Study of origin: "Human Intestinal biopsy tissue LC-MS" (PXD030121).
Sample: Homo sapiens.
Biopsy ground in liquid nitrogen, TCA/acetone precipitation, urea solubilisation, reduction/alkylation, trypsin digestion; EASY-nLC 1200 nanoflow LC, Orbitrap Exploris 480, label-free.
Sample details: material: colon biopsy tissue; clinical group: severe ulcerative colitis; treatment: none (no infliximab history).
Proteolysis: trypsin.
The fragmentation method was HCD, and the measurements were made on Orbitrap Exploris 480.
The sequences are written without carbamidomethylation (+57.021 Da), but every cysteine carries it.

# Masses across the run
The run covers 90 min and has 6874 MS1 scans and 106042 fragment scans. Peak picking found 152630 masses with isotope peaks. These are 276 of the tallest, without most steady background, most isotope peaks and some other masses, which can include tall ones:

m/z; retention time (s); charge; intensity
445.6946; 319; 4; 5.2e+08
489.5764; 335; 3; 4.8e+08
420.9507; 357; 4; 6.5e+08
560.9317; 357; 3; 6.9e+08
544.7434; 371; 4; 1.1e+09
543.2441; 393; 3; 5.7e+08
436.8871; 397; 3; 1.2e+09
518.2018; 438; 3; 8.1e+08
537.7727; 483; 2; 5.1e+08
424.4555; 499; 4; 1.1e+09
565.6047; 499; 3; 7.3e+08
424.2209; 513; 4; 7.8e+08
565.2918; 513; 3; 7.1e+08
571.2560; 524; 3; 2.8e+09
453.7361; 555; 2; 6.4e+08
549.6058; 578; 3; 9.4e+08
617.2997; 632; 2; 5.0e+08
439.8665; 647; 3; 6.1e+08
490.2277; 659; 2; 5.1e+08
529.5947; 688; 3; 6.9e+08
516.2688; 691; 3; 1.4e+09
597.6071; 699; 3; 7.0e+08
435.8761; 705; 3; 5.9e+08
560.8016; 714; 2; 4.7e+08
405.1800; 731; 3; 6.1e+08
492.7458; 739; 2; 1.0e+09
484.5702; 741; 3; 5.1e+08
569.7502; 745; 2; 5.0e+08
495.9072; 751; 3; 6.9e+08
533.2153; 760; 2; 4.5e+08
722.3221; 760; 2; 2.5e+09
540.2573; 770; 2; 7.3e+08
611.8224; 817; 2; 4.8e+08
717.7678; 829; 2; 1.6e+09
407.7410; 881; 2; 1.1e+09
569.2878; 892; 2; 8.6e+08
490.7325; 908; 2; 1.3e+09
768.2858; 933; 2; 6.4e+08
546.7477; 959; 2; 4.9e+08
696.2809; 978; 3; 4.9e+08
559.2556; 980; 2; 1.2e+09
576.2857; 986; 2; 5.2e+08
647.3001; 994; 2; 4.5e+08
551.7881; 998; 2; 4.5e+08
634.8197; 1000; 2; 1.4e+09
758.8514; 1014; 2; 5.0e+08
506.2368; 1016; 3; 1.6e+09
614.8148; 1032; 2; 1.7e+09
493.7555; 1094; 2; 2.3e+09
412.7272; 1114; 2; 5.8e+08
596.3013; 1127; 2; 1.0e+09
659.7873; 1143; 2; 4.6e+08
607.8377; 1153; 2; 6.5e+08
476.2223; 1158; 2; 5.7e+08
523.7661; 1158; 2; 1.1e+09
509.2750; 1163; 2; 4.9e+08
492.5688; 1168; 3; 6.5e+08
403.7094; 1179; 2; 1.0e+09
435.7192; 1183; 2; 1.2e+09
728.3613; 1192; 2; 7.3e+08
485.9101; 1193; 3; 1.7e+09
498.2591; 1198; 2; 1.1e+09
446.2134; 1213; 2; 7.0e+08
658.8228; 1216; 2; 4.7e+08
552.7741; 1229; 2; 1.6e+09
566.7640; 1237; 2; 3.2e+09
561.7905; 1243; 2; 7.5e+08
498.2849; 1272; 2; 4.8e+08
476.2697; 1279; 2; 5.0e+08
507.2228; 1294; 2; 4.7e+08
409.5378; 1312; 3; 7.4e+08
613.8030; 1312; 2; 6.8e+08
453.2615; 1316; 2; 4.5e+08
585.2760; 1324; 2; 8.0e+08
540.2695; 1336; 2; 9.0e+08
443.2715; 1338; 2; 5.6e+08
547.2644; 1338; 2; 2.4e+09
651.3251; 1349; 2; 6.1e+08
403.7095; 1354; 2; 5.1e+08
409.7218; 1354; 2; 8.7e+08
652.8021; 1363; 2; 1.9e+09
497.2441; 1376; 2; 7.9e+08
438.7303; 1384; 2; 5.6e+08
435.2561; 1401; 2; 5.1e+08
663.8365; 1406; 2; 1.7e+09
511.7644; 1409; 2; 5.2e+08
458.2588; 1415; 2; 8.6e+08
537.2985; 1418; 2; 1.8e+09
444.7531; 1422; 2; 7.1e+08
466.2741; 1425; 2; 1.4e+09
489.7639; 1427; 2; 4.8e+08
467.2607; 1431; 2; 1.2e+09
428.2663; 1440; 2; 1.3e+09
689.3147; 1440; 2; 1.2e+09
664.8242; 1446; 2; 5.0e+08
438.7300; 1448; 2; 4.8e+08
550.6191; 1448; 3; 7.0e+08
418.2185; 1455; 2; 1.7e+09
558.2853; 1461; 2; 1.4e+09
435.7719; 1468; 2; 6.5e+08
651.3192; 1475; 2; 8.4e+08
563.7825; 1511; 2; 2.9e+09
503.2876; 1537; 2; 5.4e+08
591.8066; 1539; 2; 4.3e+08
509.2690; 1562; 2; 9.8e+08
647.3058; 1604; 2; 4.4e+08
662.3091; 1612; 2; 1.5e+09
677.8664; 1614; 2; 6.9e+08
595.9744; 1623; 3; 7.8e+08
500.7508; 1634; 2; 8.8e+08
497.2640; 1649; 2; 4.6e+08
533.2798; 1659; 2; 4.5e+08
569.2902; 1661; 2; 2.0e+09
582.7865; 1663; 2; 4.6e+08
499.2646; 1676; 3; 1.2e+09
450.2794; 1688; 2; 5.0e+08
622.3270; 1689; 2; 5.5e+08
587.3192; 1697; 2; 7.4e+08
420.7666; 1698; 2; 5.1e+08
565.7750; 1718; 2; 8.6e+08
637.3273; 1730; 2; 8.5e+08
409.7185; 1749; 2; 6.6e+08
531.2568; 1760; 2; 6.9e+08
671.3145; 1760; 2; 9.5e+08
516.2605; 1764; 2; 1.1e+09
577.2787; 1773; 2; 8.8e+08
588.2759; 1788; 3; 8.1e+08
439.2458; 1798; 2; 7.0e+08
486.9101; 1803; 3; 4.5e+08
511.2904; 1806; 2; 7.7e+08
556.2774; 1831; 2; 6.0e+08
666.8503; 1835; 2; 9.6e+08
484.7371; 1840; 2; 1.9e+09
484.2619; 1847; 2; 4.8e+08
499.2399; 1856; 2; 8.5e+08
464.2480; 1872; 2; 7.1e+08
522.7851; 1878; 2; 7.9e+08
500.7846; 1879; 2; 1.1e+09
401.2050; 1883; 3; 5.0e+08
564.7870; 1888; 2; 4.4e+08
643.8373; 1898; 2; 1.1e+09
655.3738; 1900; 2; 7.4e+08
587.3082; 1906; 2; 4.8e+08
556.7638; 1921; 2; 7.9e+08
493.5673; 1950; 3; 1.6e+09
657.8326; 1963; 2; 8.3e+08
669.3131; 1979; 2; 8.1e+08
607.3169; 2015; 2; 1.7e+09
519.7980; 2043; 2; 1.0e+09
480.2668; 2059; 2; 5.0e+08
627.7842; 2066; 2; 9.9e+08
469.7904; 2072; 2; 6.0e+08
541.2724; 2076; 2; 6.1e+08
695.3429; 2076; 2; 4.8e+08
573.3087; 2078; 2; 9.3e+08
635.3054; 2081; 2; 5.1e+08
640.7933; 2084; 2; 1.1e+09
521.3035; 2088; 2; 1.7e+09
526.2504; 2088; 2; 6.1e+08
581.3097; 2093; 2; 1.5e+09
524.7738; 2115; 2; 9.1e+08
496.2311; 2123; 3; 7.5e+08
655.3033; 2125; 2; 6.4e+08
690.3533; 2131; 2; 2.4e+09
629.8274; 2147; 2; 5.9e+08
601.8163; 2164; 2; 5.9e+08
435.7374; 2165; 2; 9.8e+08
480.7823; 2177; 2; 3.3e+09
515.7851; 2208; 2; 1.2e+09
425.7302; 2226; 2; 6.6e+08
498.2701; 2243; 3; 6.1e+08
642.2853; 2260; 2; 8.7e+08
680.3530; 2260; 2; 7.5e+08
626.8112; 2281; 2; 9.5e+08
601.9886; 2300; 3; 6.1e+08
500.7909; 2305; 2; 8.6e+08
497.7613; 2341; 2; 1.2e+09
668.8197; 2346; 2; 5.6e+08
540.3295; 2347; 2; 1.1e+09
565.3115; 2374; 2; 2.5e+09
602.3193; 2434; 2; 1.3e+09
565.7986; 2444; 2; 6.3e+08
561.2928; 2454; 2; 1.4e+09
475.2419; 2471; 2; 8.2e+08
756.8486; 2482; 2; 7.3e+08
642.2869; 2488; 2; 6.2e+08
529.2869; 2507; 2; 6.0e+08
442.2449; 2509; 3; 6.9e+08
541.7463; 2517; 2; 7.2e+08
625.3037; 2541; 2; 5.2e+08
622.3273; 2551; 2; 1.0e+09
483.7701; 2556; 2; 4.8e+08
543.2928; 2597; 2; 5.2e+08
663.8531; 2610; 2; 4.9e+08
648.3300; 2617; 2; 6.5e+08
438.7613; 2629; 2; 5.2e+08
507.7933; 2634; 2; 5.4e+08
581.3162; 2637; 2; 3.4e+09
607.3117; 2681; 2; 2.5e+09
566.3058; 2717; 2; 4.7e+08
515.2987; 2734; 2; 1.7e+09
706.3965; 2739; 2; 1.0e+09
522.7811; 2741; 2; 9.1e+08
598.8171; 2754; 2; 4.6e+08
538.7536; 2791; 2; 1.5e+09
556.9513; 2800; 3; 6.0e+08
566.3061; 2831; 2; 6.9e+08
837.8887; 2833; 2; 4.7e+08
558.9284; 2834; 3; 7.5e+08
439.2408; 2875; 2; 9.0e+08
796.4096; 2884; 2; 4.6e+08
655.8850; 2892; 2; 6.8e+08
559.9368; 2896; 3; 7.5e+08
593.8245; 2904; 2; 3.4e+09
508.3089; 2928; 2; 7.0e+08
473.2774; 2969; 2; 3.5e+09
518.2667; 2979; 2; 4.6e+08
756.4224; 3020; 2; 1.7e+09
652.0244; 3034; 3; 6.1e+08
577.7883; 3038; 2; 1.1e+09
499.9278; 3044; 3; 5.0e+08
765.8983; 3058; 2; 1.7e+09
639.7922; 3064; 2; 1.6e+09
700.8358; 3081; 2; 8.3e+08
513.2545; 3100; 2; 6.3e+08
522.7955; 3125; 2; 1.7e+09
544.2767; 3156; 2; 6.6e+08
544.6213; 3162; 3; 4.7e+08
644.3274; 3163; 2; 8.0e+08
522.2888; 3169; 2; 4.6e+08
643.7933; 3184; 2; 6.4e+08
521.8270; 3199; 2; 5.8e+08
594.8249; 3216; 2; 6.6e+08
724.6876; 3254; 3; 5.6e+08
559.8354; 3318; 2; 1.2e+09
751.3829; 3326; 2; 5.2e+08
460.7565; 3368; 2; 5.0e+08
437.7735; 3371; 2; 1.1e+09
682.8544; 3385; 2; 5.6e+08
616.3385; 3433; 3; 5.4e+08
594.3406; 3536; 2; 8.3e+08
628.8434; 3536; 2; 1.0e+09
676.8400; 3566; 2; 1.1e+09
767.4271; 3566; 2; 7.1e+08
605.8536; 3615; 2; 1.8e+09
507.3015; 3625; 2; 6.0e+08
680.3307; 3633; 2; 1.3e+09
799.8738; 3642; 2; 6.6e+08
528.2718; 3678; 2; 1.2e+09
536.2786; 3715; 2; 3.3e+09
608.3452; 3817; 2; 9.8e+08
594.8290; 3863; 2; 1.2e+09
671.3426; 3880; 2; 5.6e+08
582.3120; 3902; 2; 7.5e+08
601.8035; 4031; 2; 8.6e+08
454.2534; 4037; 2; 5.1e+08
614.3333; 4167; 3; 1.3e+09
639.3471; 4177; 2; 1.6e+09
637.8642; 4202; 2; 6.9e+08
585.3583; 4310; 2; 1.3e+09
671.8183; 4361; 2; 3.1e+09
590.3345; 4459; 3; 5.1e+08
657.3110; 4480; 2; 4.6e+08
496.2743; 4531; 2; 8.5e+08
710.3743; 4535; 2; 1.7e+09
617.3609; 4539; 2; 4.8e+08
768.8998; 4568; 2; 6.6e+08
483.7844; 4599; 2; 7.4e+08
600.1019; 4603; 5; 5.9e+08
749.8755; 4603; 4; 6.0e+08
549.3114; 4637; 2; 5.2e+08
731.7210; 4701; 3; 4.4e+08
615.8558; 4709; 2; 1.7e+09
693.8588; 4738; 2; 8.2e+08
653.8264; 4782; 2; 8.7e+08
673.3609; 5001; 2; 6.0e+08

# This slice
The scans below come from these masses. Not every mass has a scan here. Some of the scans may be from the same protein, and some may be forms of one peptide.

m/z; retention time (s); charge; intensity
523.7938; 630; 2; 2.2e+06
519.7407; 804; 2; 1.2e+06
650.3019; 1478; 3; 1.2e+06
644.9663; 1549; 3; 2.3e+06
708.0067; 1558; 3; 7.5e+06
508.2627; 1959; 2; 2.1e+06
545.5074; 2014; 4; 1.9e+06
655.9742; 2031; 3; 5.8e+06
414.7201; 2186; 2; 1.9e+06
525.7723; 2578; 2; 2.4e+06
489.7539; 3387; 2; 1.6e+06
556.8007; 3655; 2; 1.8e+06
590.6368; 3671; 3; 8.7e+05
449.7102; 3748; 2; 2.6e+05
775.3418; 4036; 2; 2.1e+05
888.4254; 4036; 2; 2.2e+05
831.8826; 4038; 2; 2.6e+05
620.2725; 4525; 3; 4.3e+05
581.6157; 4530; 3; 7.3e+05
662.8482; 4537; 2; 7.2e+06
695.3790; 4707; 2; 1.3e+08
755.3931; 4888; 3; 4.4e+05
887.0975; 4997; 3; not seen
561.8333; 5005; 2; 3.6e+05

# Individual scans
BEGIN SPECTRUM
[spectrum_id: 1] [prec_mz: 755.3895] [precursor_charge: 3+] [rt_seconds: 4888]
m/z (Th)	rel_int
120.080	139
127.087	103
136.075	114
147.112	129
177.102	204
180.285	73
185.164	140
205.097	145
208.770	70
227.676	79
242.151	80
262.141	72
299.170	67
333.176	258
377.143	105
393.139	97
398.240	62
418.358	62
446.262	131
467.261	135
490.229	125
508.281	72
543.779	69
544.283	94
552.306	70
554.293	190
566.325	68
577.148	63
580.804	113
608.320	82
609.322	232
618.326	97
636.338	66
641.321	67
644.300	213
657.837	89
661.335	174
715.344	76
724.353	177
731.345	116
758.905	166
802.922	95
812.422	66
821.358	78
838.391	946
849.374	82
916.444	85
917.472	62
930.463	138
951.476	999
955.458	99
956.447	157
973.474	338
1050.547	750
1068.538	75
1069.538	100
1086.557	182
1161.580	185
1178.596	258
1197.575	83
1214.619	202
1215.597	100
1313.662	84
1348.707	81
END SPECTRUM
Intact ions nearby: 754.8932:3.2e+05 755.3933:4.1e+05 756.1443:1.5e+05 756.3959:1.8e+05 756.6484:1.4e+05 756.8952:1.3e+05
Assigned peaks:
147.112  y(1)
262.141  y(2)
333.176  y(3)
446.262  y(4)
609.322  y(5)
724.353  y(6)
838.391  y(7)
951.476  y(8)
1050.547  y(9)
1178.596  y(10)
1348.707  y(12)
758.905  y(14)++
205.097  b(2)
377.143  b(4)
490.229  b(5)
661.335  b(6)
916.444  b(9)
973.474  b(10)
1086.557  b(11)
543.779  b(11)++
1214.619  b(12)
1313.662  b(13)
821.358  y(7)-NH3
1161.580  y(10)-NH3
580.804  y(10)-H2O++
644.300  b(6)-NH3
731.345  b(7)-NH3
955.458  b(10)-H2O
956.447  b(10)-NH3
1068.538  b(11)-H2O
1069.538  b(11)-NH3
1197.575  b(12)-NH3
177.102  a(2)
242.151  int. LQ
299.170  int. GLQ
393.139  int. NDY
398.240  int. GLQV
467.261  int. PAGLQ
566.325  int. PAGLQV
120.080  F immonium
136.075  Y immonium
544.283  b(11)++ isotope
Ranking:
- GFGDLK[+43.0058]SPAGLQVLNDYLADK (0.90)
Protein: Elongation factor 1-beta (EEF1B2, P24534)

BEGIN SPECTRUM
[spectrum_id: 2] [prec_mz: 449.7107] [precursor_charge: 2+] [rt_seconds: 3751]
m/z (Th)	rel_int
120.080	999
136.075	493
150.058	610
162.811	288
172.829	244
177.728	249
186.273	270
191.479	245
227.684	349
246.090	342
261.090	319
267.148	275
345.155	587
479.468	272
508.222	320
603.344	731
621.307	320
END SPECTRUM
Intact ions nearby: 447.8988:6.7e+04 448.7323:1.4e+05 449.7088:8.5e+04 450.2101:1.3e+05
Assigned peaks:
150.058  y(1)
345.155  b(3)
508.222  b(4)
621.307  b(5)
261.090  y(2)-NH3
136.075  Y immonium
Ranking:
- MVNYIQM (0.95)
Protein: Twinfilin-2 (TWF2, Q6IBS0)

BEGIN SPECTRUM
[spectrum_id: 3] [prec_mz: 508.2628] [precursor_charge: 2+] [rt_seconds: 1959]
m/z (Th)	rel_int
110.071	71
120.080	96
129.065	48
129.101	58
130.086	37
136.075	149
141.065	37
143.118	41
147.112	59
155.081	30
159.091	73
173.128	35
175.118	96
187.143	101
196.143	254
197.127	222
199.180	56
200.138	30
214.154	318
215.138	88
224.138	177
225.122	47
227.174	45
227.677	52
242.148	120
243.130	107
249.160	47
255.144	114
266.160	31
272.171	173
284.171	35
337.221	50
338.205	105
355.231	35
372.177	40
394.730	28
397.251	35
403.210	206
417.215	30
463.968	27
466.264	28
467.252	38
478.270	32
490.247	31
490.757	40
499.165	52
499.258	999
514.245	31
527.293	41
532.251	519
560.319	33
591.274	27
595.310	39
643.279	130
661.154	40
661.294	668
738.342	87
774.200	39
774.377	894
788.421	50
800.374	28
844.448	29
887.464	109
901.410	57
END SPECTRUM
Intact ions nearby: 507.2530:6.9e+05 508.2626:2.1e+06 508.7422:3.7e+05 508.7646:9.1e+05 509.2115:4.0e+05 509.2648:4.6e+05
Assigned peaks:
175.118  y(1)
272.171  y(2)
403.210  y(3)
532.251  y(4)
661.294  y(5)
774.377  y(6)
887.464  y(7)
242.148  b(2)
355.231  b(3)
255.144  y(2)-NH3
514.245  y(4)-H2O
643.279  y(5)-H2O
224.138  b(2)-H2O
225.122  b(2)-NH3
337.221  b(3)-H2O
338.205  b(3)-NH3
466.264  b(4)-H2O
467.252  b(4)-NH3
595.310  b(5)-H2O
214.154  a(2)
499.258  parent-H2O++
199.180  int. LL-CO
215.138  int. LE-CO
227.174  int. LL
243.130  int. LE
372.177  int. LEE
Ranking:
- QLLEEMPR (0.99)
Protein: Bridging integrator 3 (BIN3, Q9NQY0)

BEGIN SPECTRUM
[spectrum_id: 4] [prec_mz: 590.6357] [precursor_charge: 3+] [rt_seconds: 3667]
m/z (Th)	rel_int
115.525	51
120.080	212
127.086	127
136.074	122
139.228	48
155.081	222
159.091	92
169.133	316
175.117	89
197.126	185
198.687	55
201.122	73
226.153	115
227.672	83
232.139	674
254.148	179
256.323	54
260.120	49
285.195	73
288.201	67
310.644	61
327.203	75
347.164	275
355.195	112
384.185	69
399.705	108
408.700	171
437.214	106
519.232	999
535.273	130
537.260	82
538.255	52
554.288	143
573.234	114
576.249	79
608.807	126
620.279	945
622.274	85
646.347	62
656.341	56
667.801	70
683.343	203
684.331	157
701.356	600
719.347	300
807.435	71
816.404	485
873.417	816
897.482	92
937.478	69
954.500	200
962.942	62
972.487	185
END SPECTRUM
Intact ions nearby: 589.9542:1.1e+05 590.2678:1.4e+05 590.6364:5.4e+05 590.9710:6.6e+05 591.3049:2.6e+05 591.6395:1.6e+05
Assigned peaks:
175.117  y(1)
519.232  y(4)
260.120  y(4)++
620.279  y(5)
310.644  y(5)++
719.347  y(6)
816.404  y(7)
408.700  y(7)++
873.417  y(8)
437.214  y(8)++
972.487  y(9)
535.273  y(10)++
608.807  y(11)++
155.081  b(2)
554.288  b(6)
701.356  b(7)
897.482  b(9)
954.500  b(10)
656.341  y(12)-H2O++
537.260  b(6)-NH3
683.343  b(7)-H2O
684.331  b(7)-NH3
937.478  b(10)-NH3
127.086  a(2)
169.133  int. PV-CO
197.126  int. PV
201.122  int. VT
254.148  int. PVG
355.195  int. GPVT
384.185  int. PSQA
120.080  F immonium
Ranking:
- GPSQALFPVGPVTPSCR (0.99)
Protein: Leukocyte immunoglobulin-like receptor subfamily B member 5 (LILRB5, O75023)

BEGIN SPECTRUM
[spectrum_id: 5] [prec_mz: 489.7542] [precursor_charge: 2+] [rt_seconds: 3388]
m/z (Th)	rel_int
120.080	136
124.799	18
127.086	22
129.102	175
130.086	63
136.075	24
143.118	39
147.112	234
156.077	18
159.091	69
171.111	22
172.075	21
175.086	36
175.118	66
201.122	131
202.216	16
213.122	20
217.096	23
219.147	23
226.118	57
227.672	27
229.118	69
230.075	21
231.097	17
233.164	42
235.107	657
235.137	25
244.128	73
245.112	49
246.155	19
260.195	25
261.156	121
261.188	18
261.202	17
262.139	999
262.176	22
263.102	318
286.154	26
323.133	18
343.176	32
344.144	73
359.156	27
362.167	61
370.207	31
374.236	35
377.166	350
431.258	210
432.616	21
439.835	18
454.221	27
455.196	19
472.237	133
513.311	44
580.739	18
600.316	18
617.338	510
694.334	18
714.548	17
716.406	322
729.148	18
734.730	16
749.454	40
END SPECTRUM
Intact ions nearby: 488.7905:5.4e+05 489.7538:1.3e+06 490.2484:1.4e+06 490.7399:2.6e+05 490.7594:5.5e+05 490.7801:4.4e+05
Assigned peaks:
147.112  y(1)
261.156  y(2)
374.236  y(3)
431.258  y(4)
617.338  y(5)
716.406  y(6)
263.102  b(2)
362.167  b(3)
129.102  y(1)-H2O
130.086  y(1)-NH3
244.128  y(2)-NH3
600.316  y(5)-NH3
235.107  a(2)
143.118  int. GL-CO
171.111  int. GL
286.154  int. VW
343.176  int. VWG
120.080  F immonium
159.091  W immonium
Ranking:
- DFVWGLNK (0.99)
Protein: Protein kinase C delta type (PRKCD, Q05655)

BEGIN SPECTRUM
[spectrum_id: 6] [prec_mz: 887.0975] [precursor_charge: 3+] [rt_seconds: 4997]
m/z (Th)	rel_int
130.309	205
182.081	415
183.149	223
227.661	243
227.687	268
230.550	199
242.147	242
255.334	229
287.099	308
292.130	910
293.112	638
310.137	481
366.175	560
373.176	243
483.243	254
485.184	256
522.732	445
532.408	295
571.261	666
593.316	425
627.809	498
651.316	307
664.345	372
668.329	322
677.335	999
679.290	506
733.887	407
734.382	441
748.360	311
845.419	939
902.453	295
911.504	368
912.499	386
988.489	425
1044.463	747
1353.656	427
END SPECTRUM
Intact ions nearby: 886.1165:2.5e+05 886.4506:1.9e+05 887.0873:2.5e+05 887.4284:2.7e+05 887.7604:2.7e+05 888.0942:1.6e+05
Assigned peaks:
182.081  y(1)
310.137  y(2)
651.316  y(5)
748.360  y(6)
845.419  y(7)
902.453  y(8)
366.175  b(3)
1044.463  b(9)
522.732  b(9)++
571.261  b(10)++
627.809  b(11)++
1353.656  b(12)
677.335  b(12)++
733.887  b(13)++
292.130  y(2)-H2O
293.112  y(2)-NH3
668.329  b(12)-H2O++
242.147  int. IQ
485.184  int. PEEE
664.345  int. PPPMIQ
679.290  int. PPPEEE
734.382  b(13)++ isotope
Ranking:
- DHLPPPEEEPLVLMCGPPPMIQY (0.90)
Protein: NADH-cytochrome b5 reductase 3 (CYB5R3, P00387)

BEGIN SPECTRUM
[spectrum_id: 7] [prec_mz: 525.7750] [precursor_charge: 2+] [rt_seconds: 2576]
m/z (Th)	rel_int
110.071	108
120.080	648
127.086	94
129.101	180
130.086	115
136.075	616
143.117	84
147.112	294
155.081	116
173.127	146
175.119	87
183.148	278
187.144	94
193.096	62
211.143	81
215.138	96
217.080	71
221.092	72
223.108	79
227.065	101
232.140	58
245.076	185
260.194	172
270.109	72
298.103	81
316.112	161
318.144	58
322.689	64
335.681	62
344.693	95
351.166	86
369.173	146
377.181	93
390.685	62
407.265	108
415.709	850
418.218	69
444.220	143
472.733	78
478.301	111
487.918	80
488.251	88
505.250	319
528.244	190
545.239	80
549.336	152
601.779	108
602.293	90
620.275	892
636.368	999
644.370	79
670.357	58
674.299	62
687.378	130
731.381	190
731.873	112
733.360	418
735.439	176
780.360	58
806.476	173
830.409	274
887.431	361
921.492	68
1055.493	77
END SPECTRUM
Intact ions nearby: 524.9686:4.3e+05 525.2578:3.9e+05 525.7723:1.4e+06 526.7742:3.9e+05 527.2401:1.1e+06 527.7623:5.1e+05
Assigned peaks:
147.112  y(1)
260.194  y(2)
407.265  y(3)
735.439  y(6)
806.476  y(7)
921.492  y(8)
245.076  b(2)
316.112  b(3)
129.101  y(1)-H2O
130.086  y(1)-NH3
227.065  b(2)-H2O
298.103  b(3)-H2O
887.431  b(8)-NH3
217.080  a(2)
120.080  F immonium
Ranking:
- EDALQSFLK (0.99)
Protein: Regulator of microtubule dynamics protein 3 (RMDN3, Q96TC7)

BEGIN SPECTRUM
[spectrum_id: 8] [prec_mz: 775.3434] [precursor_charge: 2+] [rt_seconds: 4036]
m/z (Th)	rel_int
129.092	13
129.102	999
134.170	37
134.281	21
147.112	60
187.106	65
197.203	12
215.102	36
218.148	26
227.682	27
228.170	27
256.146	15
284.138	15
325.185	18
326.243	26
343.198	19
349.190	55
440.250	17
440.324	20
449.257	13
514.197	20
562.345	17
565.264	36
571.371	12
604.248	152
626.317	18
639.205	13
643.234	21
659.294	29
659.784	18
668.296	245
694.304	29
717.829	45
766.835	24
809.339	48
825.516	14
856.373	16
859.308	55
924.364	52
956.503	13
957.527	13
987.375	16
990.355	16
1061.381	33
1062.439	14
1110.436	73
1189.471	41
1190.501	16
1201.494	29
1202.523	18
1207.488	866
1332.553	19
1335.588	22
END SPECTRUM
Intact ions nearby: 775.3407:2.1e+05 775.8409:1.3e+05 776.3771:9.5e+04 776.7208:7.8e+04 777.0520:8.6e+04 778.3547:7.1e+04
Assigned peaks:
147.112  y(1)
218.148  y(2)
349.190  y(3)
565.264  y(5)
694.304  y(6)
809.339  y(7)
924.364  y(8)
1110.436  y(9)
1207.488  y(10)
604.248  y(10)++
1335.588  y(11)
668.296  y(11)++
717.829  y(12)++
215.102  b(2)
343.198  b(3)
440.250  b(4)
856.373  b(7)
1201.494  b(10)
1332.553  b(11)
129.102  y(1)-H2O
1189.471  y(10)-H2O
659.294  y(11)-H2O++
659.784  y(11)-NH3++
325.185  b(3)-H2O
187.106  a(2)
766.835  parent-NH3++
228.170  int. VK
256.146  int. PW-CO
284.138  int. PW
643.234  int. PWDDE
Ranking:
- DVKPWDDETDMAK (0.99)
Protein: Elongation factor 1-beta (EEF1B2, P24534)

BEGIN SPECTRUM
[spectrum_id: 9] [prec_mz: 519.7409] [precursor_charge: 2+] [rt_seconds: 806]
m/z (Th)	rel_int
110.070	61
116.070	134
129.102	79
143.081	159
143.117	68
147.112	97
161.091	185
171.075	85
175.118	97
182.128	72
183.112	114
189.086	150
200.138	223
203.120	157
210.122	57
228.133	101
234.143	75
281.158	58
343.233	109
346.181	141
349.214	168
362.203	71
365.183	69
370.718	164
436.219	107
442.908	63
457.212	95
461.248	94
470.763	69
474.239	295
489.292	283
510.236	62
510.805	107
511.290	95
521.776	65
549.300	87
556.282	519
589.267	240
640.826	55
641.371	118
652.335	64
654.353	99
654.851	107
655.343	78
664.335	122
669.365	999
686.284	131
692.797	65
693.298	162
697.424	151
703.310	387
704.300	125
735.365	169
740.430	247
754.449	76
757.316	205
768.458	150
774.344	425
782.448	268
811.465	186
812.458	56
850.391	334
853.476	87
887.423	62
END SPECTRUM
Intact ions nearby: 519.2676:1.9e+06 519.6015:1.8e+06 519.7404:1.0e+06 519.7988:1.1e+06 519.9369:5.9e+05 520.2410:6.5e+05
Assigned peaks:
147.112  y(1)
234.143  y(2)
365.183  y(3)
436.219  y(4)
549.300  y(5)
664.335  y(6)
735.365  y(7)
850.391  y(8)
189.086  b(2)
129.102  y(1)-H2O
171.075  b(2)-H2O
161.091  a(2)
Ranking:
- STDADLAMSK (0.99)
Protein: Bridging integrator 3 (BIN3, Q9NQY0)
Further peaks fit a co-eluting peptide: NGRVEIIANDQGNR, charge 3, m/z 519.27; its peaks: y(1) 175.118, y(3) 346.181, y(4) 474.239, b(5) 556.282, y(5) 589.267, b(6) 669.365, y(6) 703.310, y(7) 774.344, b(7) 782.448, y(8) 887.423

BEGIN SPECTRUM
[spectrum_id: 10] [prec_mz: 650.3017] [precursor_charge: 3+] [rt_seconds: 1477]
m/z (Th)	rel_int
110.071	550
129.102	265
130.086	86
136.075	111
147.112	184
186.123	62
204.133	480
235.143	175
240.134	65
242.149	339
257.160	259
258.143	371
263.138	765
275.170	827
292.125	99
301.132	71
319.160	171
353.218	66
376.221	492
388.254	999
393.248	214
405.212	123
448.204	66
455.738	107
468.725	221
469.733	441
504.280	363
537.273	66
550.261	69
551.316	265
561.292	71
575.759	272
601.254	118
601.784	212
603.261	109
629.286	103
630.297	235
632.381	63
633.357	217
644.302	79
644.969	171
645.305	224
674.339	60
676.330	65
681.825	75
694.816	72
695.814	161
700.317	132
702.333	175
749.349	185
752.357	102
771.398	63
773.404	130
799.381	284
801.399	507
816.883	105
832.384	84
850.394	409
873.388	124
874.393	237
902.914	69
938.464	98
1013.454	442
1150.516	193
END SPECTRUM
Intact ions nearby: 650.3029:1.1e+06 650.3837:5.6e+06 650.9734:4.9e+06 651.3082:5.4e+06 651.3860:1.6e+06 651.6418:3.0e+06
Assigned peaks: no assignments
Ranking: unknown

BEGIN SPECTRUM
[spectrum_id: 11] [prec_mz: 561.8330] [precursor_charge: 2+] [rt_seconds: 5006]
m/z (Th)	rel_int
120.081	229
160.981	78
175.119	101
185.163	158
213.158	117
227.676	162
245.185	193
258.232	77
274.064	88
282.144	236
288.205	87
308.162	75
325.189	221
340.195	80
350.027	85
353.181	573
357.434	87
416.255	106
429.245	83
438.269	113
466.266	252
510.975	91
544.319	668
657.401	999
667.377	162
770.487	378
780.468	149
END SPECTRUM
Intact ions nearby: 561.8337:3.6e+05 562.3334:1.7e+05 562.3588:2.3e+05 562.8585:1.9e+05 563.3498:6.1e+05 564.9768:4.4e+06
Assigned peaks:
175.119  y(1)
288.205  y(2)
544.319  y(4)
657.401  y(5)
770.487  y(6)
282.144  b(3)
353.181  b(4)
466.266  b(5)
325.189  a(4)
438.269  a(5)
Ranking:
- [-18.0106]-EIGALLQQLR (0.75)
Protein: CCA tRNA nucleotidyltransferase 1, mitochondrial (TRNT1, Q96Q11), if the peptide is right

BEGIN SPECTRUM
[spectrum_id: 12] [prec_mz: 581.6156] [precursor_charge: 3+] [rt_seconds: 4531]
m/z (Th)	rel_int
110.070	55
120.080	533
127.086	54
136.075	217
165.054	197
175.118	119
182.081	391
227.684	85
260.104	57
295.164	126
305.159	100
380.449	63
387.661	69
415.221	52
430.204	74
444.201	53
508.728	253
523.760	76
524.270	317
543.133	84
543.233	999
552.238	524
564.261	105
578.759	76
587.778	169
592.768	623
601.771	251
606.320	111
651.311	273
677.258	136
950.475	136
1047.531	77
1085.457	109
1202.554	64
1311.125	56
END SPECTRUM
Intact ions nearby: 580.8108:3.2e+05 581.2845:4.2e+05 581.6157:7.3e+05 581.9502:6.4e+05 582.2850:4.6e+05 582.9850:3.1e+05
Assigned peaks:
182.081  y(1)
295.164  y(2)
677.258  b(6)
387.661  b(7)++
444.201  b(8)++
508.728  b(9)++
552.238  b(10)++
1202.554  b(11)
601.771  b(11)++
651.311  b(12)++
1085.457  b(10)-H2O
543.233  b(10)-H2O++
592.768  b(11)-H2O++
110.070  H immonium
120.080  F immonium
136.075  Y immonium
Ranking:
- HTHEGDPLESVVFIY (0.99)
Protein: Twinfilin-2 (TWF2, Q6IBS0)

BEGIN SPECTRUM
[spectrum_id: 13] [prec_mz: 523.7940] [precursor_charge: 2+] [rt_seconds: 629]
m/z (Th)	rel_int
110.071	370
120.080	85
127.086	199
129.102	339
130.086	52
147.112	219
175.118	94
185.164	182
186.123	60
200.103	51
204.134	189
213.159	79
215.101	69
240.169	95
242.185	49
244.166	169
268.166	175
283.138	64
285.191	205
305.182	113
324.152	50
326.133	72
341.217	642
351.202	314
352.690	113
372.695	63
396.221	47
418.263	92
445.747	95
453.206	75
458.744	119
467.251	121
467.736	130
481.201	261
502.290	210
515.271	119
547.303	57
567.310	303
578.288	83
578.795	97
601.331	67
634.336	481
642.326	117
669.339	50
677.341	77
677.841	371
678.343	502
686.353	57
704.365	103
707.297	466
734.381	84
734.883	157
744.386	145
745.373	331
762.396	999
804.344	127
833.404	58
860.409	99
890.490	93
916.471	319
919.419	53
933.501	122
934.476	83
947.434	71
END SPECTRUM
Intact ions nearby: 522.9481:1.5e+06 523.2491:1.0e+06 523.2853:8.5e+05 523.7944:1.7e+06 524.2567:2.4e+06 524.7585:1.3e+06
Assigned peaks:
147.112  y(1)
305.182  y(3)
418.263  y(4)
547.303  y(5)
634.336  y(6)
762.396  y(7)
933.501  y(8)
467.251  y(8)++
285.191  b(2)
129.102  y(1)-H2O
130.086  y(1)-NH3
744.386  y(7)-H2O
745.373  y(7)-NH3
372.695  y(7)-H2O++
916.471  y(8)-NH3
458.744  y(8)-NH3++
268.166  b(2)-NH3
396.221  b(3)-NH3
Ranking:
- IK[+43.0058]QSELSAK (0.90)
Protein: Apolipoprotein C-I (APOC1, P02654)

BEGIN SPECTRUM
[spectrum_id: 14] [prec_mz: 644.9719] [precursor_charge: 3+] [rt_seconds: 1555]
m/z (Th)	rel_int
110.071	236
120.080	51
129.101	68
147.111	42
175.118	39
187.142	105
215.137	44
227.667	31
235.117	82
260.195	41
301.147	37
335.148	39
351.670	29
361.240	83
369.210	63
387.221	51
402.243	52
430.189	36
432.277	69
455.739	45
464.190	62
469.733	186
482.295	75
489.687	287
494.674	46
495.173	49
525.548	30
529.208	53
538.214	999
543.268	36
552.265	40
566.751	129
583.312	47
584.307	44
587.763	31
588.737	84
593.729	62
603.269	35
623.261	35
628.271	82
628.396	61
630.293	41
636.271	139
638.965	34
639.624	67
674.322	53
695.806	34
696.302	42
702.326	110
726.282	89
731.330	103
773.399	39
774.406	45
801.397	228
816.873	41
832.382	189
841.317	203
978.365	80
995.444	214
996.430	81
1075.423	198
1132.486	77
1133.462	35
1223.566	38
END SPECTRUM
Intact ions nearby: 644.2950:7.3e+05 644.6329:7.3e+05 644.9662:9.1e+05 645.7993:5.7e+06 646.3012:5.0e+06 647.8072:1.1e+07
Assigned peaks:
147.111  y(1)
301.147  y(3)
430.189  y(4)
543.268  y(5)
674.322  y(6)
731.330  y(7)
832.382  y(8)
995.444  y(9)
1132.486  y(10)
566.751  y(10)++
603.269  b(5)
702.326  b(6)
351.670  b(6)++
801.397  b(7)
469.733  b(8)++
630.293  b(11)++
695.806  b(12)++
816.873  b(14)++
129.101  y(1)-H2O
773.399  a(7)
638.965  parent-H2O+++
110.071  H immonium
696.302  b(12)++ isotope
Ranking:
- RGQTCVVHYTGMLED[-18.0106]GK (0.85)
Protein: Peptidyl-prolyl cis-trans isomerase FKBP1A (FKBP1A, P62942)

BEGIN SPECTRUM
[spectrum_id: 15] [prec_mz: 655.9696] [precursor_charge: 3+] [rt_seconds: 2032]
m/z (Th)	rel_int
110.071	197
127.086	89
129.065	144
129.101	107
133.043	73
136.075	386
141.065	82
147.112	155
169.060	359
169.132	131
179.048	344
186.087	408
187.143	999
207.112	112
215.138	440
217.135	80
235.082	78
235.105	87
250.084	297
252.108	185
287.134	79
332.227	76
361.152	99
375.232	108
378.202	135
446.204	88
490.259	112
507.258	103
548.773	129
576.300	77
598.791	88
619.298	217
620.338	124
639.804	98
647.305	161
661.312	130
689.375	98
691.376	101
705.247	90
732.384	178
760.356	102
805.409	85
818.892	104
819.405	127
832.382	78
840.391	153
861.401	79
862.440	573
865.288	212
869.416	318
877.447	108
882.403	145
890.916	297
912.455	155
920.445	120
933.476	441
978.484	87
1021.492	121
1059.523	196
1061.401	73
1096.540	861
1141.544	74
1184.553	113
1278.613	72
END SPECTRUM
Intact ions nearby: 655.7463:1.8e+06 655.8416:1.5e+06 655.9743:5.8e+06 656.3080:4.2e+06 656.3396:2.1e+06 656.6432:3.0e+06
Assigned peaks:
147.112  y(1)
375.232  y(3)
490.259  y(4)
619.298  y(5)
732.384  y(6)
920.445  y(8)
1021.492  y(9)
1184.553  y(10)
661.312  y(11)++
840.391  y(14)++
890.916  y(15)++
186.087  b(2)
287.134  b(3)
129.101  y(1)-H2O
882.403  y(15)-NH3++
169.060  b(2)-NH3
361.152  int. TCV
110.071  H immonium
133.043  C(cam) immonium
136.075  Y immonium
Ranking:
- GQTCVVHYTGMLEDGK[+43.0058]K (0.85)
Protein: Peptidyl-prolyl cis-trans isomerase FKBP1A (FKBP1A, P62942)

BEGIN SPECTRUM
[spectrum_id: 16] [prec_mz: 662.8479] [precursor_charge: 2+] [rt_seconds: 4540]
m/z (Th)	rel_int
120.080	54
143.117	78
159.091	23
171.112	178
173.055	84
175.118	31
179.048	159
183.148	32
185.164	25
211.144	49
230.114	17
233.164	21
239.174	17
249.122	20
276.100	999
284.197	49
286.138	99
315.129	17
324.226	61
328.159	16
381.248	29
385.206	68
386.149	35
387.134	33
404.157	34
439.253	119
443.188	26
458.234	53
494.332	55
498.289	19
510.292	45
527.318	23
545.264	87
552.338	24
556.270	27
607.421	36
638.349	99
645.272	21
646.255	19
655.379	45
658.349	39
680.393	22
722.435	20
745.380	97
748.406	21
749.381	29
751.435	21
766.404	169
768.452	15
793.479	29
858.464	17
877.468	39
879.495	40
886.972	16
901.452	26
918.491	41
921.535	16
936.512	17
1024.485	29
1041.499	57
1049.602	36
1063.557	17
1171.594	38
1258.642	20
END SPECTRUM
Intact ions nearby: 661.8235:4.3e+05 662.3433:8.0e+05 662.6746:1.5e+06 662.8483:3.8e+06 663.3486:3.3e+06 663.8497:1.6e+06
Assigned peaks:
179.048  y(1)
276.100  y(2)
404.157  y(3)
1041.499  y(9)
171.112  b(2)
284.197  b(3)
381.248  b(4)
494.332  b(5)
607.421  b(6)
722.435  b(7)
793.479  b(8)
921.535  b(9)
1049.602  b(10)
386.149  y(3)-H2O
387.134  y(3)-NH3
143.117  a(2)
183.148  int. LP-CO
211.144  int. LP
315.129  int. DAQ
324.226  int. LPL
328.159  int. AQQ
439.253  int. PLLD
443.188  int. DAQQ
510.292  int. PLLDA
638.349  int. PLLDAQ
Ranking:
- AVLPLLDAQQPC (0.99)
Protein: Twinfilin-2 (TWF2, Q6IBS0)

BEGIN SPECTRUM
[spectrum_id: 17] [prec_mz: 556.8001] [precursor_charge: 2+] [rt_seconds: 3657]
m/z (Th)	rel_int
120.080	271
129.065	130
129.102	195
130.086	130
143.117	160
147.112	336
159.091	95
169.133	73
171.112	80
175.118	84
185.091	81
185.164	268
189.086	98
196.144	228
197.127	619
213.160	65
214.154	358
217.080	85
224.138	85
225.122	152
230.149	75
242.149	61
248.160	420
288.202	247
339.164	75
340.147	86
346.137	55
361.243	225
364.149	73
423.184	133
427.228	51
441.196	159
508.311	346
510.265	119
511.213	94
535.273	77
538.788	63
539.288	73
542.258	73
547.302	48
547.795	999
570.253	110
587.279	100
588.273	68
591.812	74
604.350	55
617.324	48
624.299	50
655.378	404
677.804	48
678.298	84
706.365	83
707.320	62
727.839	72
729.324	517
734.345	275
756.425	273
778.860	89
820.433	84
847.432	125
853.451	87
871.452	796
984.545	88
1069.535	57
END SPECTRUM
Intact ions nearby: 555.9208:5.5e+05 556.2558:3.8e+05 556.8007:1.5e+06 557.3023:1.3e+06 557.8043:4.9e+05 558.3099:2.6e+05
Assigned peaks:
147.112  y(1)
248.160  y(2)
361.243  y(3)
508.311  y(4)
655.378  y(5)
756.425  y(6)
871.452  y(7)
984.545  y(8)
242.149  b(2)
129.102  y(1)-H2O
130.086  y(1)-NH3
230.149  y(2)-H2O
427.228  y(7)-H2O++
224.138  b(2)-H2O
225.122  b(2)-NH3
339.164  b(3)-H2O
340.147  b(3)-NH3
441.196  b(4)-NH3
587.279  b(5)-H2O
734.345  b(6)-H2O
847.432  b(7)-H2O
214.154  a(2)
547.795  parent-H2O++
189.086  int. DT-CO
217.080  int. DT
346.137  int. DTF-H2O
364.149  int. DTF
511.213  int. DTFF
120.080  F immonium
Ranking:
- QIDTFFLTK (0.99)
Protein: Leukocyte immunoglobulin-like receptor subfamily B member 5 (LILRB5, O75023)

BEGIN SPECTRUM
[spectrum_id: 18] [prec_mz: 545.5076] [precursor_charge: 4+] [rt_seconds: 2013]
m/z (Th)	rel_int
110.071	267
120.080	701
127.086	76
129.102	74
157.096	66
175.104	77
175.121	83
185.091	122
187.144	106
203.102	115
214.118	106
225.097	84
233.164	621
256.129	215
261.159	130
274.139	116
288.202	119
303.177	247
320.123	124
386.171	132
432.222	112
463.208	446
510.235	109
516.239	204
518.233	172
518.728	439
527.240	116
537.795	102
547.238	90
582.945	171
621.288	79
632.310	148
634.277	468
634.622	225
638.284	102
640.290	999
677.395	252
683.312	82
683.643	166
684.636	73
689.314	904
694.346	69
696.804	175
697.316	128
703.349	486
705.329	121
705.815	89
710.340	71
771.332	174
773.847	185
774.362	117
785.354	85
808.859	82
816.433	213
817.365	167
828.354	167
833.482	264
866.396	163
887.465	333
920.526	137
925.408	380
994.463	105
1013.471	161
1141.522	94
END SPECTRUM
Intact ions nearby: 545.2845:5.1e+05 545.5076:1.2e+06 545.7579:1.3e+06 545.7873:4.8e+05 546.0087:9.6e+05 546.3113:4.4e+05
Assigned peaks:
175.121  y(1)
303.177  y(2)
432.222  y(3)
547.238  y(4)
634.277  y(5)
771.332  y(6)
386.171  y(6)++
828.354  y(7)
925.408  y(8)
463.208  y(8)++
527.240  y(9)++
705.329  y(12)++
773.847  y(13)++
516.239  y(13)+++
817.365  y(14)++
582.945  y(15)+++
621.288  y(16)+++
640.290  y(17)+++
689.314  y(18)+++
261.159  b(2)
518.233  y(9)-H2O++
518.728  y(9)-NH3++
696.804  y(12)-NH3++
808.859  y(14)-NH3++
233.164  a(2)
225.097  int. SH
320.123  int. FGD
110.071  H immonium
120.080  F immonium
Ranking:
- IFGDLSHQLDQPGHSDEQR (0.99)
Protein: Bridging integrator 3 (BIN3, Q9NQY0)

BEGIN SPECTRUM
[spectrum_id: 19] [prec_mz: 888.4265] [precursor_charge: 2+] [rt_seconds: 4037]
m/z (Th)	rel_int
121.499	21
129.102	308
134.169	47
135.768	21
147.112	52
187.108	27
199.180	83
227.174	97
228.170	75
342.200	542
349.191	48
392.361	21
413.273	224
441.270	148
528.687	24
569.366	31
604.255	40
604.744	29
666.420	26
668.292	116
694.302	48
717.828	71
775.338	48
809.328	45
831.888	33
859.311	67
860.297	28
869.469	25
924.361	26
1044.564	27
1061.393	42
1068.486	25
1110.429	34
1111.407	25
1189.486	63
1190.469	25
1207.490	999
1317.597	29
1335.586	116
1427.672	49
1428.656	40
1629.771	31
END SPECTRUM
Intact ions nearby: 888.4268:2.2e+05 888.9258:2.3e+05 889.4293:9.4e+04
Compared with scan 8, the neutral mass is about 226.17 Da heavier. The two peak together, so the shorter may have broken off the longer in the ion source. The peaks in common include scan 8's y(7), y(8), y(9), y(10), y(10)++, y(11), y(11)++ and y(12)++. Moved by the same mass: scan 8's b(2) to 441.270 (b(4) here), b(3) to 569.366 (b(5) here), b(4) to 666.420 (b(6) here), b(10) to 1427.672 (b(12) here).
Assigned peaks:
147.112  y(1)
349.191  y(3)
694.302  y(6)
809.328  y(7)
924.361  y(8)
1110.429  y(9)
1207.490  y(10)
604.255  y(10)++
1335.586  y(11)
668.292  y(11)++
717.828  y(12)++
775.338  y(13)++
831.888  y(14)++
227.174  b(2)
342.200  b(3)
441.270  b(4)
569.366  b(5)
666.420  b(6)
1427.672  b(12)
1629.771  b(14)
129.102  y(1)-H2O
1189.486  y(10)-H2O
1190.469  y(10)-NH3
1317.597  y(11)-H2O
199.180  a(2)
413.273  a(4)
228.170  int. VK
Ranking:
- LLDVKPWDDETDMAK (0.99)
Protein: Elongation factor 1-beta (EEF1B2, P24534)

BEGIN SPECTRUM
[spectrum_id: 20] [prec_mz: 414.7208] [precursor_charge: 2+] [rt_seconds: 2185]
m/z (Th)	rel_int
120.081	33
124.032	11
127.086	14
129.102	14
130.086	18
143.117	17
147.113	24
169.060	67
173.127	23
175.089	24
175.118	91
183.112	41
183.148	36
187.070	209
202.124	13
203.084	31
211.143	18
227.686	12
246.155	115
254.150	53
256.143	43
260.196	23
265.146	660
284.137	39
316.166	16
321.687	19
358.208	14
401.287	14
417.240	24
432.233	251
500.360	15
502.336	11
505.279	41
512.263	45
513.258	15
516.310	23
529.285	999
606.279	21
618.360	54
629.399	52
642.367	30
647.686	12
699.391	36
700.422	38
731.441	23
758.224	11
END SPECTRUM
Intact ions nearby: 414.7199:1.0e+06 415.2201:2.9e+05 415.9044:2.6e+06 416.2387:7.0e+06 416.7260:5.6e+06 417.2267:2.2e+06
Assigned peaks:
175.118  y(1)
246.155  y(2)
432.233  y(3)
529.285  y(4)
265.146  y(4)++
642.367  y(5)
321.687  y(5)++
699.391  y(6)
187.070  b(2)
512.263  y(4)-NH3
169.060  b(2)-H2O
183.148  int. LP-CO
211.143  int. LP
256.143  int. PW-CO
284.137  int. PW
Ranking:
- EGLPWAR (0.99)
Protein: Leukocyte immunoglobulin-like receptor subfamily B member 5 (LILRB5, O75023)

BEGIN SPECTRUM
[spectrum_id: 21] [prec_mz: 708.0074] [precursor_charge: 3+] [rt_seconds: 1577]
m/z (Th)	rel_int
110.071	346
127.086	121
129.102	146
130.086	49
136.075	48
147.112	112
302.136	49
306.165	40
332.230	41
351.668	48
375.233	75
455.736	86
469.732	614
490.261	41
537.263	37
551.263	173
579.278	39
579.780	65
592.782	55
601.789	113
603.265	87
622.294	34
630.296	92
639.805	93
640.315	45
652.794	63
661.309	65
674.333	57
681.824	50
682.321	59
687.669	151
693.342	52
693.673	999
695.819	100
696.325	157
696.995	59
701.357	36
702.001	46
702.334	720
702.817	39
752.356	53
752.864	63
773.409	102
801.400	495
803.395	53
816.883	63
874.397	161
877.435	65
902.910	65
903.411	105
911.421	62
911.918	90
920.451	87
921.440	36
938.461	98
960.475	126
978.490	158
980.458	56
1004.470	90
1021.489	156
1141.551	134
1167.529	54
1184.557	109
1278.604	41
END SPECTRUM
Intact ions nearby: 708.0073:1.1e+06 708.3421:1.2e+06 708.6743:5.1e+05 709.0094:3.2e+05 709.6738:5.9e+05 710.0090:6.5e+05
Compared with scan 15, this peptide measures about 156.11 Da heavier. Recurring here: scan 15's y(1), y(3), y(4), y(8), y(9), y(10) and y(11)++.
Assigned peaks:
147.112  y(1)
375.233  y(3)
490.261  y(4)
920.451  y(8)
1021.489  y(9)
1184.557  y(10)
592.782  y(10)++
661.309  y(11)++
603.265  b(5)
302.136  b(5)++
702.334  b(6)
351.668  b(6)++
801.400  b(7)
938.461  b(8)
469.732  b(8)++
551.263  b(9)++
601.789  b(10)++
630.296  b(11)++
695.819  b(12)++
752.356  b(13)++
816.883  b(14)++
874.397  b(15)++
902.910  b(16)++
129.102  y(1)-H2O
130.086  y(1)-NH3
903.411  y(8)-NH3
1004.470  y(9)-NH3
1167.529  y(10)-NH3
652.794  y(11)-NH3++
921.440  b(8)-NH3
674.333  a(6)
773.409  a(7)
702.001  parent-H2O+++
110.071  H immonium
136.075  Y immonium
696.325  b(12)++ isotope
752.864  b(13)++ isotope
Ranking:
- RGQTCVVHYTGMLEDGK[+43.0058]K (0.85)
Protein: Peptidyl-prolyl cis-trans isomerase FKBP1A (FKBP1A, P62942)

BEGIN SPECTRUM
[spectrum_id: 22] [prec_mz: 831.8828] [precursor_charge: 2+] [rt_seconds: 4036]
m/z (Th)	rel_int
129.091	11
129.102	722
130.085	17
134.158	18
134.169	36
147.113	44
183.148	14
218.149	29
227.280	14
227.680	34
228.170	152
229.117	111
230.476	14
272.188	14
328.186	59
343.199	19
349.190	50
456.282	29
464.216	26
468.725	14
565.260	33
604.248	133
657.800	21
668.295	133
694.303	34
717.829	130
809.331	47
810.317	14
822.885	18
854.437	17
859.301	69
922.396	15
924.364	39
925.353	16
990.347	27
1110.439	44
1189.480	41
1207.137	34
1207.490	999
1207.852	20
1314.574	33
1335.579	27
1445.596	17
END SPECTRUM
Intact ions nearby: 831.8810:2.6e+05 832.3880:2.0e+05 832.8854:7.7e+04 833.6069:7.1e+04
Relative to scan 8, the neutral mass is about 113.08 Da heavier. Recurring here: that scan's y(7), y(8), y(9), y(10), y(10)++, y(11), y(11)++ and y(12)++. Shifted by that mass: scan 8's b(2) to 328.186 (b(3) here), b(3) to 456.282 (b(4) here), b(10) to 1314.574 (b(11) here).
Assigned peaks:
147.113  y(1)
218.149  y(2)
349.190  y(3)
464.216  y(4)
565.260  y(5)
694.303  y(6)
809.331  y(7)
924.364  y(8)
1110.439  y(9)
1207.490  y(10)
604.248  y(10)++
1335.579  y(11)
668.295  y(11)++
717.829  y(12)++
229.117  b(2)
328.186  b(3)
456.282  b(4)
854.437  b(7)
1314.574  b(11)
657.800  b(11)++
129.102  y(1)-H2O
130.085  y(1)-NH3
1189.480  y(10)-H2O
822.885  parent-H2O++
228.170  int. VK
343.199  int. DVK
Ranking:
- LDVKPWDDETDMAK (0.99)
Protein: Elongation factor 1-beta (EEF1B2, P24534)

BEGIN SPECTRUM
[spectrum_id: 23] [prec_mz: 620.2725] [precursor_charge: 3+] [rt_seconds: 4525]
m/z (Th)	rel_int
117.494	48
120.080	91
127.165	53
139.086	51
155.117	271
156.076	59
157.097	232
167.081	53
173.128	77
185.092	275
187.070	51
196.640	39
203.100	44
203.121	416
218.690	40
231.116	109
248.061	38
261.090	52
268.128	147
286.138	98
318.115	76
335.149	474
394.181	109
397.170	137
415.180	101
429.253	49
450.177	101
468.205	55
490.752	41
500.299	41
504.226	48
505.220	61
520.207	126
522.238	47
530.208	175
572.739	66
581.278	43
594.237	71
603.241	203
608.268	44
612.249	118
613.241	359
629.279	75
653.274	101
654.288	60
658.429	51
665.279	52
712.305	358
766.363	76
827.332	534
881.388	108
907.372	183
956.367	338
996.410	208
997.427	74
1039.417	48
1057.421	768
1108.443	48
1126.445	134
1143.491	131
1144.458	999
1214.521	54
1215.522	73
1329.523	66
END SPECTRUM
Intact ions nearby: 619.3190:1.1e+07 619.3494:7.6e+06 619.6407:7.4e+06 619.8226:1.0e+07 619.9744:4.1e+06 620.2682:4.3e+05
Assigned peaks:
156.076  y(1)
394.181  y(3)
522.238  y(4)
653.274  y(5)
766.363  y(6)
881.388  y(7)
996.410  y(8)
1143.491  y(9)
1214.521  y(10)
1329.523  y(11)
665.279  y(11)++
231.116  b(2)
504.226  y(4)-H2O
505.220  y(4)-NH3
1126.445  y(9)-NH3
203.121  a(2)
120.080  F immonium
1215.522  y(10) isotope
Ranking:
- VMEGLDAFDDLMQHTH (0.99)
Protein: Prostaglandin E synthase 2 (PTGES2, Q9H7Z7)

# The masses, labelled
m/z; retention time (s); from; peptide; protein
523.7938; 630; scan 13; IK[+43.0058]QSELSAK; APOC1
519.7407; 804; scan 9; STDADLAMSK; BIN3
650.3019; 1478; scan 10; unknown; -
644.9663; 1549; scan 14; RGQTCVVHYTGMLED[-18.0106]GK; FKBP1A
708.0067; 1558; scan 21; RGQTCVVHYTGMLEDGK[+43.0058]K; FKBP1A
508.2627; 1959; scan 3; QLLEEMPR; BIN3
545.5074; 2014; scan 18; IFGDLSHQLDQPGHSDEQR; BIN3
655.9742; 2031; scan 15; GQTCVVHYTGMLEDGK[+43.0058]K; FKBP1A
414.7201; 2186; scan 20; EGLPWAR; LILRB5
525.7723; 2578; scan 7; EDALQSFLK; RMDN3
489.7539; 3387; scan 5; DFVWGLNK; PRKCD
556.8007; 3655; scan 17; QIDTFFLTK; LILRB5
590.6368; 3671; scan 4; GPSQALFPVGPVTPSCR; LILRB5
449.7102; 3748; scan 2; MVNYIQM; TWF2
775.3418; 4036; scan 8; DVKPWDDETDMAK; EEF1B2
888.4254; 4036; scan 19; LLDVKPWDDETDMAK; EEF1B2
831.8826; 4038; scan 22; LDVKPWDDETDMAK; EEF1B2
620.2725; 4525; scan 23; VMEGLDAFDDLMQHTH; PTGES2
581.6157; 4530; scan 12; HTHEGDPLESVVFIY; TWF2
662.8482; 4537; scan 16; AVLPLLDAQQPC; TWF2
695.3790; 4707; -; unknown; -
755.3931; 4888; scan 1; GFGDLK[+43.0058]SPAGLQVLNDYLADK; EEF1B2
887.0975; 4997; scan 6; DHLPPPEEEPLVLMCGPPPMIQY; CYB5R3
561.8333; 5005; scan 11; [-18.0106]-EIGALLQQLR (uncertain); TRNT1, if the peptide is right

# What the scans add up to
- Scans 1, 8, 19 and 22: 4 peptides of Elongation factor 1-beta (EEF1B2, P24534). These scans cover residues 2-22 and 143-157 of its 225 residues.
- Scans 2, 12 and 16: 3 peptides of Twinfilin-2 (TWF2, Q6IBS0). These scans cover residues 56-67, 197-203 and 243-257 of its 349 residues.
- Scans 3, 9 and 18: 3 peptides of Bridging integrator 3 (BIN3, Q9NQY0). These scans cover residues 48-57, 178-185 and 215-233 of its 253 residues.
- Scans 4, 17 and 20: 3 peptides of Leukocyte immunoglobulin-like receptor subfamily B member 5 (LILRB5, O75023). These scans cover residues 63-69, 174-190 and 349-357 of its 590 residues.
- Scans 14, 15 and 21: 3 peptides of Peptidyl-prolyl cis-trans isomerase FKBP1A (FKBP1A, P62942). These scans cover residues 19-36 of its 108 residues.